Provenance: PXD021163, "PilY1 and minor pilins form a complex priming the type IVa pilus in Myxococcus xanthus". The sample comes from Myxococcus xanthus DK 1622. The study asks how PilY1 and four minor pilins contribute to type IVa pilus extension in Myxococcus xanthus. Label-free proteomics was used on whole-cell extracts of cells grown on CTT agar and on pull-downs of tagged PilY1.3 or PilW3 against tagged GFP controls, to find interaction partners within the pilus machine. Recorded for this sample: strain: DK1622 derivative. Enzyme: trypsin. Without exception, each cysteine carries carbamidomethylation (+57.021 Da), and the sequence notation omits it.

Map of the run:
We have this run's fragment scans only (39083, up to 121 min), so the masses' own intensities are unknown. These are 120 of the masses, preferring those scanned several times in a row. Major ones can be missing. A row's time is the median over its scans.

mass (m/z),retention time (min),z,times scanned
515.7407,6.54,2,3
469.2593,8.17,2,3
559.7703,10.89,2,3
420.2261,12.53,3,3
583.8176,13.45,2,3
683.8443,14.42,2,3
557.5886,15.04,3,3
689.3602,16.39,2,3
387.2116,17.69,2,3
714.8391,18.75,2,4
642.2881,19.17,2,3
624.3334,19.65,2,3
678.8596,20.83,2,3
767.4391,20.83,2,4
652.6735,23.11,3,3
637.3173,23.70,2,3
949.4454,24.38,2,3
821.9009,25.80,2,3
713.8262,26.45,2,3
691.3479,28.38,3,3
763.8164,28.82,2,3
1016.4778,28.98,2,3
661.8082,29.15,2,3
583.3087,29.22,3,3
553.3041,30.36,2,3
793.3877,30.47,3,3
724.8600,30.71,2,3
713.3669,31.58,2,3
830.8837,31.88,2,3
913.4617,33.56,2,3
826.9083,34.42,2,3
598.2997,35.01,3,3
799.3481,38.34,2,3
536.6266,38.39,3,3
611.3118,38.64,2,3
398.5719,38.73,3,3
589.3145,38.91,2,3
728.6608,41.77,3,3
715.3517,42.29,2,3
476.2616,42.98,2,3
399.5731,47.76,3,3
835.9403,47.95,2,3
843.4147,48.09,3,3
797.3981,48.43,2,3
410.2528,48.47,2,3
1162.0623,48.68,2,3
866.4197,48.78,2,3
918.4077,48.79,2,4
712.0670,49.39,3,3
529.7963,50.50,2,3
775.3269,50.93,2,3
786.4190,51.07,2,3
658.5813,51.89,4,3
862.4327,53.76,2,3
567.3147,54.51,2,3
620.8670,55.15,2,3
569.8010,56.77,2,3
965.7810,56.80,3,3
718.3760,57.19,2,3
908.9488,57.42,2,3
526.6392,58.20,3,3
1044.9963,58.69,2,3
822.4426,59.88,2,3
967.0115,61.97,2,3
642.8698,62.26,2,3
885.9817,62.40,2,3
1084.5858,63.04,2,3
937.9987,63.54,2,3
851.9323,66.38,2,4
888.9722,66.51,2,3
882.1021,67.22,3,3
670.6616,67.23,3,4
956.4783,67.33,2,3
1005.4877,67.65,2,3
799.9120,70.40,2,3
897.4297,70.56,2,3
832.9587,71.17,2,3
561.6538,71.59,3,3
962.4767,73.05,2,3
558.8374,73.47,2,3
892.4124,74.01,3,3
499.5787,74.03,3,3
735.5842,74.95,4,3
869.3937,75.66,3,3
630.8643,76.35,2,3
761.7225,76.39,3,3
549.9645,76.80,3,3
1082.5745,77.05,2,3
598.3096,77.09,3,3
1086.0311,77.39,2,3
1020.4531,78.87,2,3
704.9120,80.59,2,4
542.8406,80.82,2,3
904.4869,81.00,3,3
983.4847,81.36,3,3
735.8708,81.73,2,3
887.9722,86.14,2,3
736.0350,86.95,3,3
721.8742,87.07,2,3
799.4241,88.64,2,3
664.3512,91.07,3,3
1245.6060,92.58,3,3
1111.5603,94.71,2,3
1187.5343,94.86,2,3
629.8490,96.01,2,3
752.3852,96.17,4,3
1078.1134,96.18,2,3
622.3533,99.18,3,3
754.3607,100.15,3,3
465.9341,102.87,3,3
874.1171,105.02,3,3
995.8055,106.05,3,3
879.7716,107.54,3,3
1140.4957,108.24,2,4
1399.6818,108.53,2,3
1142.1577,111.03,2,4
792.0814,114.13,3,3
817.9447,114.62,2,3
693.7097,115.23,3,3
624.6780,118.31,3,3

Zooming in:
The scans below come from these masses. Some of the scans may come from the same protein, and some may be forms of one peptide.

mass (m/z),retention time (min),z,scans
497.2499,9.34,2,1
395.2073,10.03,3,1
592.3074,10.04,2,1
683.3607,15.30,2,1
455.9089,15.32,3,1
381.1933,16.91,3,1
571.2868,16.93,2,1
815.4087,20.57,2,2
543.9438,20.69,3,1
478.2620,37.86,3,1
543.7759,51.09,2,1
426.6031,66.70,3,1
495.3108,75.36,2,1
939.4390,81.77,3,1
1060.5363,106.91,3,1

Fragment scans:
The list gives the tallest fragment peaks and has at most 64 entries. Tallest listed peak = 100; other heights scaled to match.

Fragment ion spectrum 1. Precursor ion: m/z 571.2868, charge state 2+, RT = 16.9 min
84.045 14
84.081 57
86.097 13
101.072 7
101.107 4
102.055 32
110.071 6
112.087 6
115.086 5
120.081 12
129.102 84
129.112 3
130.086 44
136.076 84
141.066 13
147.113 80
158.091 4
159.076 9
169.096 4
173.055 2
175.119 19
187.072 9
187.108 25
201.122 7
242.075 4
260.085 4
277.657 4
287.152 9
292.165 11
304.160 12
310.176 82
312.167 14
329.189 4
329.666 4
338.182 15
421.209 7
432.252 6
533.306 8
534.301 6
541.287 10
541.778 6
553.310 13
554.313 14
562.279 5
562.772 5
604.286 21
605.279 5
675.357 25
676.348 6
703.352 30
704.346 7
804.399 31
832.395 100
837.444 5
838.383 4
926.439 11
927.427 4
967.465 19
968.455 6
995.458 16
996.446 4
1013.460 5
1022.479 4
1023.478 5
Likeliest peptide: FREGNVEYK
ID confidence: confident, 99%
From: Large ribosomal subunit protein uL10 (rplJ, Q1D7U5)
Labelled peaks: 147.11 [y1] | 310.18 [y2] | 604.29 [b5] | 703.35 [b6] | 832.40 [b7] | 995.46 [b8] | 129.10 [y1-H2O] | 130.09 [y1-NH3] | 292.17 [y2-H2O] | 421.21 [y3-H2O] | 287.15 [b2-NH3] | 675.36 [a6] | 804.40 [a7] | 967.47 [a8] | 562.28 [precursor-H2O²⁺] | 562.77 [precursor-NH3²⁺] | 159.08 [internal-EG-CO] | 187.07 [internal-EG] | 84.05 [imm(E-H2O)] | 84.08 [imm(K-NH3)] | 101.11 [imm(K)] | 102.06 [imm(E)] | 112.09 [imm(R-NH3)] | 120.08 [imm(F)] | 136.08 [imm(Y)]

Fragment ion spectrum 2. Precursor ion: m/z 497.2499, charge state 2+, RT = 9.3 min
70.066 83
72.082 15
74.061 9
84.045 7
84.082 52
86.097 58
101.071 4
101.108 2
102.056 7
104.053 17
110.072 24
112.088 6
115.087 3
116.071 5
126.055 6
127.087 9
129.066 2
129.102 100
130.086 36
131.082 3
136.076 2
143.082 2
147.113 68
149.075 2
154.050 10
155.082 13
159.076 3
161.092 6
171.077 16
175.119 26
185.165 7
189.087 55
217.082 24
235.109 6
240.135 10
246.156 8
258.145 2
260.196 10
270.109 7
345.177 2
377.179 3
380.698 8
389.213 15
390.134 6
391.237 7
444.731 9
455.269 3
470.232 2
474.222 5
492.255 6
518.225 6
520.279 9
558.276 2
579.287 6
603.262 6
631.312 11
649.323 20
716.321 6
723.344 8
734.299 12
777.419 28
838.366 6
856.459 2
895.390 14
Likeliest peptide: SEKEEMIK
ID confidence: confident, 99%
From: Large ribosomal subunit protein uL10 (rplJ, Q1D7U5)
Labelled peaks: 147.11 [y1] | 260.20 [y2] | 391.24 [y3] | 520.28 [y4] | 649.32 [y5] | 777.42 [y6] | 389.21 [y6²⁺] | 217.08 [b2] | 345.18 [b3] | 474.22 [b4] | 603.26 [b5] | 734.30 [b6] | 129.10 [y1-H2O] | 130.09 [y1-NH3] | 631.31 [y5-H2O] | 380.70 [y6-NH3²⁺] | 444.73 [y7-H2O²⁺] | 189.09 [a2] | 240.14 [internal-EK-H2O] | 258.15 [internal-EK] | 390.13 [internal-EEM] | 518.23 [internal-KEEM] | 84.05 [imm(E-H2O)] | 84.08 [imm(K-NH3)] | 86.10 [imm(L/I)] | 101.11 [imm(K)] | 102.06 [imm(E)] | 104.05 [imm(M)]

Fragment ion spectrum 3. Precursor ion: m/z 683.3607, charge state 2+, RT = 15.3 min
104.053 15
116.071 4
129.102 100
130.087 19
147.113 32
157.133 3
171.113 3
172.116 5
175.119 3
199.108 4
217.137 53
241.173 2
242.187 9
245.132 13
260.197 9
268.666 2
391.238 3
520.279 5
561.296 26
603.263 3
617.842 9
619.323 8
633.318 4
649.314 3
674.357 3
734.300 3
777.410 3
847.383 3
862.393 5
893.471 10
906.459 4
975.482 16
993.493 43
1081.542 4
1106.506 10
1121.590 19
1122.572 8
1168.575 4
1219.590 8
Compared with scan 2, this peptide measures about 372.22 Da heavier. Recurring here: scan 2's y1, y2, y3, y4, y5 and y6. Moved by the same mass: scan 2's b5 to 975.48 (b8 here), b6 to 1106.51 (b9 here).
Likeliest peptide: MLKSEKEEMIK
ID confidence: confident, 99%
From: Large ribosomal subunit protein uL10 (rplJ, Q1D7U5)
Labelled peaks: 147.11 [y1] | 260.20 [y2] | 391.24 [y3] | 520.28 [y4] | 649.31 [y5] | 777.41 [y6] | 906.46 [y7] | 993.49 [y8] | 1121.59 [y9] | 561.30 [y9²⁺] | 617.84 [y10²⁺] | 245.13 [b2] | 975.48 [b8] | 1106.51 [b9] | 1219.59 [b10] | 129.10 [y1-H2O] | 130.09 [y1-NH3] | 242.19 [y2-H2O] | 217.14 [a2] | 674.36 [precursor-H2O²⁺] | 104.05 [imm(M)]

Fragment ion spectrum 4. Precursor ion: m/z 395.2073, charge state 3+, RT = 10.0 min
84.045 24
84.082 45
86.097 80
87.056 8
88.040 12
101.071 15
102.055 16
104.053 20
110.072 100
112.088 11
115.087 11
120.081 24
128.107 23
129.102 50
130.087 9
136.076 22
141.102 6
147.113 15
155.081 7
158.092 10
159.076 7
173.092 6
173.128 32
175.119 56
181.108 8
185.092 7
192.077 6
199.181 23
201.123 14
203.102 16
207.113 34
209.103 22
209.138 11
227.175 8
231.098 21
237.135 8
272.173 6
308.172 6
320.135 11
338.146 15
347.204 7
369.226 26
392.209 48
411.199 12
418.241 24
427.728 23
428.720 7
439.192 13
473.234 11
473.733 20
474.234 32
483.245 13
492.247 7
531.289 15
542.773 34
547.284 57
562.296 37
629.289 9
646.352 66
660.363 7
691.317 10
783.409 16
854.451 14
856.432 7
Likeliest peptide: VTEAHVEATAR
ID confidence: confident, 99%
From: histidine kinase (MXAN_0196, Q1DFU5)
Labelled peaks: 175.12 [y1] | 347.20 [y3] | 418.24 [y4] | 547.28 [y5] | 646.35 [y6] | 783.41 [y7] | 392.21 [y7²⁺] | 854.45 [y8] | 427.73 [y8²⁺] | 492.25 [y9²⁺] | 542.77 [y10²⁺] | 201.12 [b2] | 158.09 [y1-NH3] | 483.25 [y9-H2O²⁺] | 173.13 [a2] | 308.17 [internal-AHV] | 320.14 [internal-EAH-H2O] | 338.15 [internal-EAH] | 439.19 [internal-TEAH] | 84.05 [imm(E-H2O)] | 102.06 [imm(E)] | 110.07 [imm(H)] | 112.09 [imm(R-NH3)]

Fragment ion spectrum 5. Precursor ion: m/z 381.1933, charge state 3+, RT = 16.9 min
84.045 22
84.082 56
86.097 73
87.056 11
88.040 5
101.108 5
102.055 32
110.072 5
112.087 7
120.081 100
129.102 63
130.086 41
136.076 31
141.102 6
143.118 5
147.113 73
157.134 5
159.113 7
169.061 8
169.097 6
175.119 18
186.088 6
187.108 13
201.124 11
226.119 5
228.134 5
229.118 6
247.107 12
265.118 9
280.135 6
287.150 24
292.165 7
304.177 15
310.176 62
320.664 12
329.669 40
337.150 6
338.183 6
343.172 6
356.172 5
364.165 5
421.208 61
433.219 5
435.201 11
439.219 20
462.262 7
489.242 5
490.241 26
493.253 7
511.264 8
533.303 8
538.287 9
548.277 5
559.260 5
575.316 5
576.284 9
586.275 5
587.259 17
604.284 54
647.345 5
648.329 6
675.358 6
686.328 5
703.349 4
Same neutral mass as scan 1, in a different charge state and at about the same time. Recurring here: that scan's b5, b6, y1 and y2.
Likeliest peptide: FREGNVEYK
ID confidence: confident, 99%
From: Large ribosomal subunit protein uL10 (rplJ, Q1D7U5)
Labelled peaks: 147.11 [y1] | 310.18 [y2] | 439.22 [y3] | 538.29 [y4] | 280.14 [y7³⁺] | 304.18 [b2] | 433.22 [b3] | 490.24 [b4] | 604.28 [b5] | 703.35 [b6] | 129.10 [y1-H2O] | 130.09 [y1-NH3] | 292.17 [y2-H2O] | 421.21 [y3-H2O] | 489.24 [y8-NH3²⁺] | 287.15 [b2-NH3] | 586.28 [b5-H2O] | 587.26 [b5-NH3] | 686.33 [b6-NH3] | 343.17 [b6-H2O²⁺] | 675.36 [a6] | 201.12 [internal-VE-CO] | 229.12 [internal-VE] | 84.05 [imm(E-H2O)] | 84.08 [imm(K-NH3)] | 87.06 [imm(N)] | 101.11 [imm(K)] | 102.06 [imm(E)] | 112.09 [imm(R-NH3)] | 120.08 [imm(F)] | 136.08 [imm(Y)]

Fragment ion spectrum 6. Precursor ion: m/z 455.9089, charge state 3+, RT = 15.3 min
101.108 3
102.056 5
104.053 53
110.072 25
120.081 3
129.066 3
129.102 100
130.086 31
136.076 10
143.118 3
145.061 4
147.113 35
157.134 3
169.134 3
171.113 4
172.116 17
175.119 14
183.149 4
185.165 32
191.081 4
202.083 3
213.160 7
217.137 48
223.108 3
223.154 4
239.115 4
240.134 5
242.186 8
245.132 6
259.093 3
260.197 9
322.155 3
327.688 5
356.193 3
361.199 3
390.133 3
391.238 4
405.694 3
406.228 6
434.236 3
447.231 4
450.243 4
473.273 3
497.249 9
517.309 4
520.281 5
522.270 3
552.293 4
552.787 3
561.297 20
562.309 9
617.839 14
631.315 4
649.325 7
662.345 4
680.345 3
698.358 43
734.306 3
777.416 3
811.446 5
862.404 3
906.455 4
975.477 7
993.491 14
The same neutral mass as scan 3, at another charge and at about the same time. Recurring here: scan 3's y3, y4, y5, y6, y7, y8, y9²⁺ and y10²⁺.
Likeliest peptide: MLKSEKEEMIK
ID confidence: confident, 99%
From: Large ribosomal subunit protein uL10 (rplJ, Q1D7U5)
Labelled peaks: 147.11 [y1] | 260.20 [y2] | 391.24 [y3] | 520.28 [y4] | 649.33 [y5] | 777.42 [y6] | 906.46 [y7] | 993.49 [y8] | 497.25 [y8²⁺] | 561.30 [y9²⁺] | 617.84 [y10²⁺] | 245.13 [b2] | 975.48 [b8] | 129.10 [y1-H2O] | 130.09 [y1-NH3] | 242.19 [y2-H2O] | 631.32 [y5-H2O] | 552.29 [y9-H2O²⁺] | 552.79 [y9-NH3²⁺] | 217.14 [a2] | 259.09 [internal-EE] | 390.13 [internal-EEM] | 473.27 [internal-KSEK] | 101.11 [imm(K)] | 102.06 [imm(E)] | 104.05 [imm(M)]

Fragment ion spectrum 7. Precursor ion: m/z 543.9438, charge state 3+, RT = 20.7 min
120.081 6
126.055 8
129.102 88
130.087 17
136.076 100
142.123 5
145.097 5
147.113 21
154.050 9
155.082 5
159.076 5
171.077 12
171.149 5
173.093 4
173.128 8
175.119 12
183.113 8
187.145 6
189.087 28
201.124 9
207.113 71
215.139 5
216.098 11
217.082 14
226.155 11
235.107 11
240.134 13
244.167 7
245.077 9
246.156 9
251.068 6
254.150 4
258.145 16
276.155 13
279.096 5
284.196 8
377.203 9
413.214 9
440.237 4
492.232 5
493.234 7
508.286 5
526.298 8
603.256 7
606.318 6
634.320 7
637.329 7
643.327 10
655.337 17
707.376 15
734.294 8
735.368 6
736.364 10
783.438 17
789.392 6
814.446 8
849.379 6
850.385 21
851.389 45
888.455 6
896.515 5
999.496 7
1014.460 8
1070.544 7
Relative to scan 2, this peptide measures about 636.32 Da heavier. Shared peaks include that scan's b2, b5, b6 and y1. Moved by the same mass, divided by the ion's charge: that scan's y2 to 896.52 (y7 here), y6²⁺ to 707.38 (y11²⁺ here).
Likeliest peptide: SEKEEMIKELHEK
ID confidence: confident, 99%
From: Large ribosomal subunit protein uL10 (rplJ, Q1D7U5)
Labelled peaks: 147.11 [y1] | 276.16 [y2] | 413.21 [y3] | 207.11 [y3²⁺] | 526.30 [y4] | 655.34 [y5] | 783.44 [y6] | 896.52 [y7] | 643.33 [y10²⁺] | 707.38 [y11²⁺] | 217.08 [b2] | 173.09 [b3²⁺] | 603.26 [b5] | 734.29 [b6] | 129.10 [y1-H2O] | 130.09 [y1-NH3] | 258.15 [y2-H2O] | 508.29 [y4-H2O] | 637.33 [y5-H2O] | 634.32 [y10-H2O²⁺] | 189.09 [a2]

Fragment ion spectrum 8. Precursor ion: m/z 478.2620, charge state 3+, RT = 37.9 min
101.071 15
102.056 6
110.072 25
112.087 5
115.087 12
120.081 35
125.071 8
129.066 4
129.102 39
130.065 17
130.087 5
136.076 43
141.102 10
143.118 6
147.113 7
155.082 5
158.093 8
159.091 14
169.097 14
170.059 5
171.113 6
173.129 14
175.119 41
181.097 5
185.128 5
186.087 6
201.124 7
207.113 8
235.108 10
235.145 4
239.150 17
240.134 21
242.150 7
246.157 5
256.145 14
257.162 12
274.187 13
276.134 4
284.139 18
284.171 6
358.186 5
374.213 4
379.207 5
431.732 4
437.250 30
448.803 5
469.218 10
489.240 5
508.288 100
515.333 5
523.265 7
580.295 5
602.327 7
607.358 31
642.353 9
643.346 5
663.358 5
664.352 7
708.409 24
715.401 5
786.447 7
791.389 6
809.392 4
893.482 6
Likeliest peptide: QKPWGQTVAYVR
ID confidence: confident, 99%
From: Glyoxylase family protein (MXAN_0386, Q1DFB5)
Labelled peaks: 175.12 [y1] | 274.19 [y2] | 437.25 [y3] | 508.29 [y4] | 607.36 [y5] | 708.41 [y6] | 893.48 [y8] | 257.16 [b2] | 580.30 [b10²⁺] | 158.09 [y1-NH3] | 239.15 [b2-H2O] | 240.13 [b2-NH3] | 120.08 [b2-H2O²⁺] | 169.10 [b3-NH3²⁺] | 523.27 [b4-NH3] | 809.39 [b7-NH3] | 101.07 [a1] | 143.12 [internal-VA-CO] | 171.11 [internal-VA] | 173.13 [internal-TV-CO] | 186.09 [internal-GQ] | 201.12 [internal-TV] | 207.11 [internal-AY-CO] | 235.11 [internal-AY] | 256.15 [internal-PW-CO] | 284.14 [internal-PW] | 469.22 [internal-PWGQ] | 112.09 [imm(R-NH3)] | 136.08 [imm(Y)] | 159.09 [imm(W)]
Another precursor seems to contribute: APALLDAAGR, 2+, precursor 477.77. Ions: 374.21 [y4] | 489.24 [y5] | 602.33 [y6] | 786.45 [y8]

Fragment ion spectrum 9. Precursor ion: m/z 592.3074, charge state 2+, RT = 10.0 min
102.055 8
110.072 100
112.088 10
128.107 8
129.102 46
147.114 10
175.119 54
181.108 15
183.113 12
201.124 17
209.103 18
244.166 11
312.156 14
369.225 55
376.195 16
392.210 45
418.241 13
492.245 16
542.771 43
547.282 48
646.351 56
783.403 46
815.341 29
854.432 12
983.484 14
Same neutral mass as scan 4, in a different charge state and at about the same time. Recurring here: that scan's y4, y5, y6, y7, y7²⁺, y8, y9²⁺ and y10²⁺.
Likeliest peptide: VTEAHVEATAR
ID confidence: confident, 99%
From: histidine kinase (MXAN_0196, Q1DFU5)
Labelled peaks: 175.12 [y1] | 418.24 [y4] | 547.28 [y5] | 646.35 [y6] | 783.40 [y7] | 392.21 [y7²⁺] | 854.43 [y8] | 983.48 [y9] | 492.25 [y9²⁺] | 542.77 [y10²⁺] | 201.12 [b2] | 183.11 [b2-H2O] | 312.16 [b3-H2O] | 181.11 [internal-AH-CO] | 209.10 [internal-AH] | 102.06 [imm(E)] | 110.07 [imm(H)] | 112.09 [imm(R-NH3)]

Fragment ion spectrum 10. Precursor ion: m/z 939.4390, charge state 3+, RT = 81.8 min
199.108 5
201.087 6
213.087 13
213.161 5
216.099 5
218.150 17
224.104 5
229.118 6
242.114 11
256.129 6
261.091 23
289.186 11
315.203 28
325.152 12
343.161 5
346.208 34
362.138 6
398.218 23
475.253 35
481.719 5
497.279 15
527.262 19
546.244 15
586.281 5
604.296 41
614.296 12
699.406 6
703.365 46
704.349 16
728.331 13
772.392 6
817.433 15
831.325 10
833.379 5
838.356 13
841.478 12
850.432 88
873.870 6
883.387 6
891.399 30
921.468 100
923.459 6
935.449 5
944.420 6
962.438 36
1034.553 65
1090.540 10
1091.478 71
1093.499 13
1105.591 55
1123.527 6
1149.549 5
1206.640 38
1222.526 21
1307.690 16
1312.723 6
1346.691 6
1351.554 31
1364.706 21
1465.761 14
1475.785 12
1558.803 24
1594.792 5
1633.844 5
Likeliest peptide: FIHESGGYAEMETGTTALAFVEEGAAK
ID confidence: confident, 99%
From: Glyoxylase family protein (MXAN_0386, Q1DFB5)
Labelled peaks: 218.15 [y2] | 289.19 [y3] | 346.21 [y4] | 475.25 [y5] | 604.30 [y6] | 703.37 [y7] | 850.43 [y8] | 921.47 [y9] | 1034.55 [y10] | 1105.59 [y11] | 1206.64 [y12] | 1307.69 [y13] | 1364.71 [y14] | 1465.76 [y15] | 1594.79 [y16] | 398.22 [b3] | 527.26 [b4] | 614.30 [b5] | 728.33 [b7] | 891.40 [b8] | 962.44 [b9] | 481.72 [b9²⁺] | 1091.48 [b10] | 546.24 [b10²⁺] | 1222.53 [b11] | 1351.55 [b12] | 586.28 [y6-H2O] | 1346.69 [y14-H2O] | 1093.50 [y22-NH3²⁺] | 944.42 [b9-H2O] | 201.09 [internal-AE] | 229.12 [internal-VE] | 261.09 [internal-EM] | 362.14 [internal-MET]

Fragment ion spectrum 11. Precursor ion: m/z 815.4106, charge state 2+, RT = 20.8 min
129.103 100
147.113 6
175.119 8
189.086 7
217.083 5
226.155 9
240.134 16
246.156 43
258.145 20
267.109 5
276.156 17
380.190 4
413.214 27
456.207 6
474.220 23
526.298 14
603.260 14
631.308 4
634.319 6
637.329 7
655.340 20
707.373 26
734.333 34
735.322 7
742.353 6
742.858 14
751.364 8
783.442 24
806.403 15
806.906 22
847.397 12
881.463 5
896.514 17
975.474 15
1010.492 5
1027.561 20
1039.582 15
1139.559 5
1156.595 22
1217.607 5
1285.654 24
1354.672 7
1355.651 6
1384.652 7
Same neutral mass as scan 7, at another charge and at about the same time. Shared peaks include scan 7's y1, y2, y3, y4, y5, y6, y7 and y11²⁺.
Likeliest peptide: SEKEEMIKELHEK
ID confidence: confident, 99%
From: Large ribosomal subunit protein uL10 (rplJ, Q1D7U5)
Labelled peaks: 147.11 [y1] | 276.16 [y2] | 413.21 [y3] | 526.30 [y4] | 655.34 [y5] | 783.44 [y6] | 896.51 [y7] | 1027.56 [y8] | 1156.60 [y9] | 1285.65 [y10] | 707.37 [y11²⁺] | 217.08 [b2] | 474.22 [b4] | 603.26 [b5] | 847.40 [b7] | 975.47 [b8] | 1217.61 [b10] | 1354.67 [b11] | 742.35 [b12²⁺] | 129.10 [y1-H2O] | 258.15 [y2-H2O] | 637.33 [y5-H2O] | 1139.56 [y9-NH3] | 634.32 [y10-H2O²⁺] | 456.21 [b4-H2O] | 189.09 [a2] | 806.40 [precursor-H2O²⁺] | 806.91 [precursor-NH3²⁺] | 267.11 [internal-HE] | 380.19 [internal-ELH]

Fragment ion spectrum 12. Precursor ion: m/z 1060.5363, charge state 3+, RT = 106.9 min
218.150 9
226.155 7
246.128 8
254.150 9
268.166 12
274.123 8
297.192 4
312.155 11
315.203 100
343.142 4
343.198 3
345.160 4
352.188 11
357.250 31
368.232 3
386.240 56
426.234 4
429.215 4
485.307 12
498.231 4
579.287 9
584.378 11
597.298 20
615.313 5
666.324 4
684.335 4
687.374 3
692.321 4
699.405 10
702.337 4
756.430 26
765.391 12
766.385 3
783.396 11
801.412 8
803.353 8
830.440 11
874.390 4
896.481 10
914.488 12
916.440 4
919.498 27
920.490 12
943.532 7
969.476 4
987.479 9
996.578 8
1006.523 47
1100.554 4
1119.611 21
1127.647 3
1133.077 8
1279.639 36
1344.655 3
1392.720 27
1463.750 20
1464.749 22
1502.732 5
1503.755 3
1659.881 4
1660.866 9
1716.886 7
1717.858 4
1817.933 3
Likeliest peptide: AAQGTSVSVIADDFTGPVALCISYGDVVAPAK
ID confidence: confident, 99%
From: Large ribosomal subunit protein uL10 (rplJ, Q1D7U5)
Labelled peaks: 218.15 [y2] | 315.20 [y3] | 386.24 [y4] | 485.31 [y5] | 584.38 [y6] | 699.41 [y7] | 756.43 [y8] | 919.50 [y9] | 1006.52 [y10] | 1119.61 [y11] | 1279.64 [y12] | 1392.72 [y13] | 1463.75 [y14] | 1659.88 [y16] | 830.44 [y16²⁺] | 1716.89 [y17] | 1817.93 [y18] | 429.22 [b5] | 615.31 [b7] | 702.34 [b8] | 801.41 [b9] | 914.49 [b10] | 1100.55 [b12] | 297.19 [y3-H2O] | 368.23 [y4-H2O] | 498.23 [b6-H2O] | 597.30 [b7-H2O] | 684.34 [b8-H2O] | 783.40 [b9-H2O] | 896.48 [b10-H2O] | 1344.66 [b14-H2O] | 1502.73 [b16-H2O] | 246.13 [internal-LC-CO] | 254.15 [internal-GPV] | 268.17 [internal-PVA] | 274.12 [internal-LC] | 345.16 [internal-ALC] | 1464.75 [y14 M+1]

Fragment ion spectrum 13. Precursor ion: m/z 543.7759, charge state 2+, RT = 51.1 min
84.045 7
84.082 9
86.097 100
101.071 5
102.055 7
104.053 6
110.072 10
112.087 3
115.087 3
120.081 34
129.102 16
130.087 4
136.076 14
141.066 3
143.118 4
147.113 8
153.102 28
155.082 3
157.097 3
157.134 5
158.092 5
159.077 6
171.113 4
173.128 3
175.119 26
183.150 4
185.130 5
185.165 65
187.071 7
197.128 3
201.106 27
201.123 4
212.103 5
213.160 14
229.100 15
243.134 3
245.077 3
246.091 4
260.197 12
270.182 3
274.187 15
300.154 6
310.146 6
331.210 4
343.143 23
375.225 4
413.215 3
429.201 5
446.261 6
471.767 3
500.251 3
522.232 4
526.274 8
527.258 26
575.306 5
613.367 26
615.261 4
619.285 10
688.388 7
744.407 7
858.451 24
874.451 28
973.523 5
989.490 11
Likeliest peptide: PMNMPIEVR
ID confidence: fairly confident, 90%
Labelled peaks: 175.12 [y1] | 274.19 [y2] | 613.37 [y5] | 744.41 [y6] | 858.45 [y7] | 989.49 [y8] | 229.10 [b2] | 343.14 [b3] | 158.09 [y1-NH3] | 201.11 [a2] | 84.05 [imm(E-H2O)] | 86.10 [imm(L/I)] | 102.06 [imm(E)] | 104.05 [imm(M)] | 112.09 [imm(R-NH3)]
Another precursor seems to contribute: LVGEIEADLK, 2+, precursor 543.81. Ions: 147.11 [y1] | 213.16 [b2] | 260.20 [y2] | 270.18 [b3] | 375.23 [y3] | 446.26 [y4] | 575.31 [y5] | 688.39 [y6] | 874.45 [y8] | 973.52 [y9]

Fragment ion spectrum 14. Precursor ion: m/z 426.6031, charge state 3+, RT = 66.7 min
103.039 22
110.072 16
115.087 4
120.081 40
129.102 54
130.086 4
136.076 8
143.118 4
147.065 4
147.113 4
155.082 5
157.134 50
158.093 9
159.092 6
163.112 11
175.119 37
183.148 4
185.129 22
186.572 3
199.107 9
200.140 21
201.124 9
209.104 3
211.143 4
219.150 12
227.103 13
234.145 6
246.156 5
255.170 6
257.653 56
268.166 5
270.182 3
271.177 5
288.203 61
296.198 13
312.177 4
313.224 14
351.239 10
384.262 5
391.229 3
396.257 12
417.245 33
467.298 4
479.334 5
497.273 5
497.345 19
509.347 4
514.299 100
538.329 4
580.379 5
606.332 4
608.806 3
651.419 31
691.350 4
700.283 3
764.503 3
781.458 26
Likeliest peptide: ALAKLPGLPELR
ID confidence: confident, 99%
From: Large ribosomal subunit protein uL10 (rplJ, Q1D7U5)
Labelled peaks: 175.12 [y1] | 288.20 [y2] | 417.25 [y3] | 514.30 [y4] | 257.65 [y4²⁺] | 781.46 [y7] | 391.23 [y7²⁺] | 185.13 [b2] | 384.26 [b4] | 497.35 [b5] | 651.42 [b7] | 764.50 [b8] | 158.09 [y1-NH3] | 271.18 [y2-NH3] | 497.27 [y4-NH3] | 538.33 [y10-H2O²⁺] | 479.33 [b5-H2O] | 157.13 [a2] | 155.08 [internal-PG] | 183.15 [internal-LP-CO] | 199.11 [internal-PE-CO] | 200.14 [internal-AK] | 211.14 [internal-LP] | 227.10 [internal-PE] | 268.17 [internal-LPG] | 313.22 [internal-LAK]

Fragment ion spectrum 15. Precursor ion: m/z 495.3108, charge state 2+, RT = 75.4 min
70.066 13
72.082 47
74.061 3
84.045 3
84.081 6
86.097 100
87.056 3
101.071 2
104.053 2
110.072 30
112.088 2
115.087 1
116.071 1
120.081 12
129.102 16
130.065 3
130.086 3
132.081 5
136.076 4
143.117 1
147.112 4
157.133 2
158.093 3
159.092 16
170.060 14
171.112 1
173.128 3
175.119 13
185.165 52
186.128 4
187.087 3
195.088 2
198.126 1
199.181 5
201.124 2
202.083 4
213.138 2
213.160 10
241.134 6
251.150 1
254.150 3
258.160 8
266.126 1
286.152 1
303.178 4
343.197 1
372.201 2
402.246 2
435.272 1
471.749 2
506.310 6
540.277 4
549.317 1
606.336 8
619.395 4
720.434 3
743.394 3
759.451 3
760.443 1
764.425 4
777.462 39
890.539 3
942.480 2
Likeliest peptide: VIGTLALFR
ID confidence: confident, 99%
From: histidine kinase (MXAN_0196, Q1DFU5)
Labelled peaks: 175.12 [y1] | 435.27 [y3] | 506.31 [y4] | 619.40 [y5] | 777.46 [y7] | 890.54 [y8] | 213.16 [b2] | 158.09 [y1-NH3] | 759.45 [y7-H2O] | 760.44 [y7-NH3] | 185.17 [a2] | 143.12 [internal-IG-CO] | 171.11 [internal-IG] | 343.20 [internal-GTLA] | 72.08 [imm(V)] | 74.06 [imm(T)] | 86.10 [imm(L/I)] | 112.09 [imm(R-NH3)] | 120.08 [imm(F)]
Another precursor seems to contribute: WVLSNVVERLPVHGAAHGFVAGR, 5+, precursor 495.07. Ions: 303.18 [y3] | 402.25 [y4] | 549.32 [y5] | 606.34 [y6] | 743.39 [y7]

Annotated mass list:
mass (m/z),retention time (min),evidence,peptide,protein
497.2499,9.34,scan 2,SEKEEMIK,rplJ
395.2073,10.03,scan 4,VTEAHVEATAR,histidine kinase (Q1DFU5)
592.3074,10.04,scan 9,VTEAHVEATAR,histidine kinase (Q1DFU5)
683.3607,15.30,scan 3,MLKSEKEEMIK,rplJ
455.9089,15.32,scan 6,MLKSEKEEMIK,rplJ
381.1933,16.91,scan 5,FREGNVEYK,rplJ
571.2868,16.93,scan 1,FREGNVEYK,rplJ
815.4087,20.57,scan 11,SEKEEMIKELHEK,rplJ
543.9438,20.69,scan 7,SEKEEMIKELHEK,rplJ
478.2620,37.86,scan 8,QKPWGQTVAYVR,Glyoxylase family protein (Q1DFB5)
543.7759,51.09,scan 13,PMNMPIEVR,-
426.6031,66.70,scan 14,ALAKLPGLPELR,rplJ
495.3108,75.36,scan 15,VIGTLALFR,histidine kinase (Q1DFU5)
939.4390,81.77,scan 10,FIHESGGYAEMETGTTALAFVEEGAAK,Glyoxylase family protein (Q1DFB5)
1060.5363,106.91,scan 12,AAQGTSVSVIADDFTGPVALCISYGDVVAPAK,rplJ

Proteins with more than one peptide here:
- Scans 1, 2, 3, 5, 6, 7, 11, 12 and 14: 6 peptides of Large ribosomal subunit protein uL10 (rplJ, Q1D7U5). These scans cover residues 1-16, 43-51, 61-92 and 124-135 of its 173 residues.
- Scans 4, 9 and 15: 2 peptides of histidine kinase (MXAN_0196, Q1DFU5). These scans cover residues 303-313 and 340-348 of its 635 residues.
- Scans 8 and 10: 2 peptides of Glyoxylase family protein (MXAN_0386, Q1DFB5). These scans cover residues 30-56 and 103-114 of its 129 residues.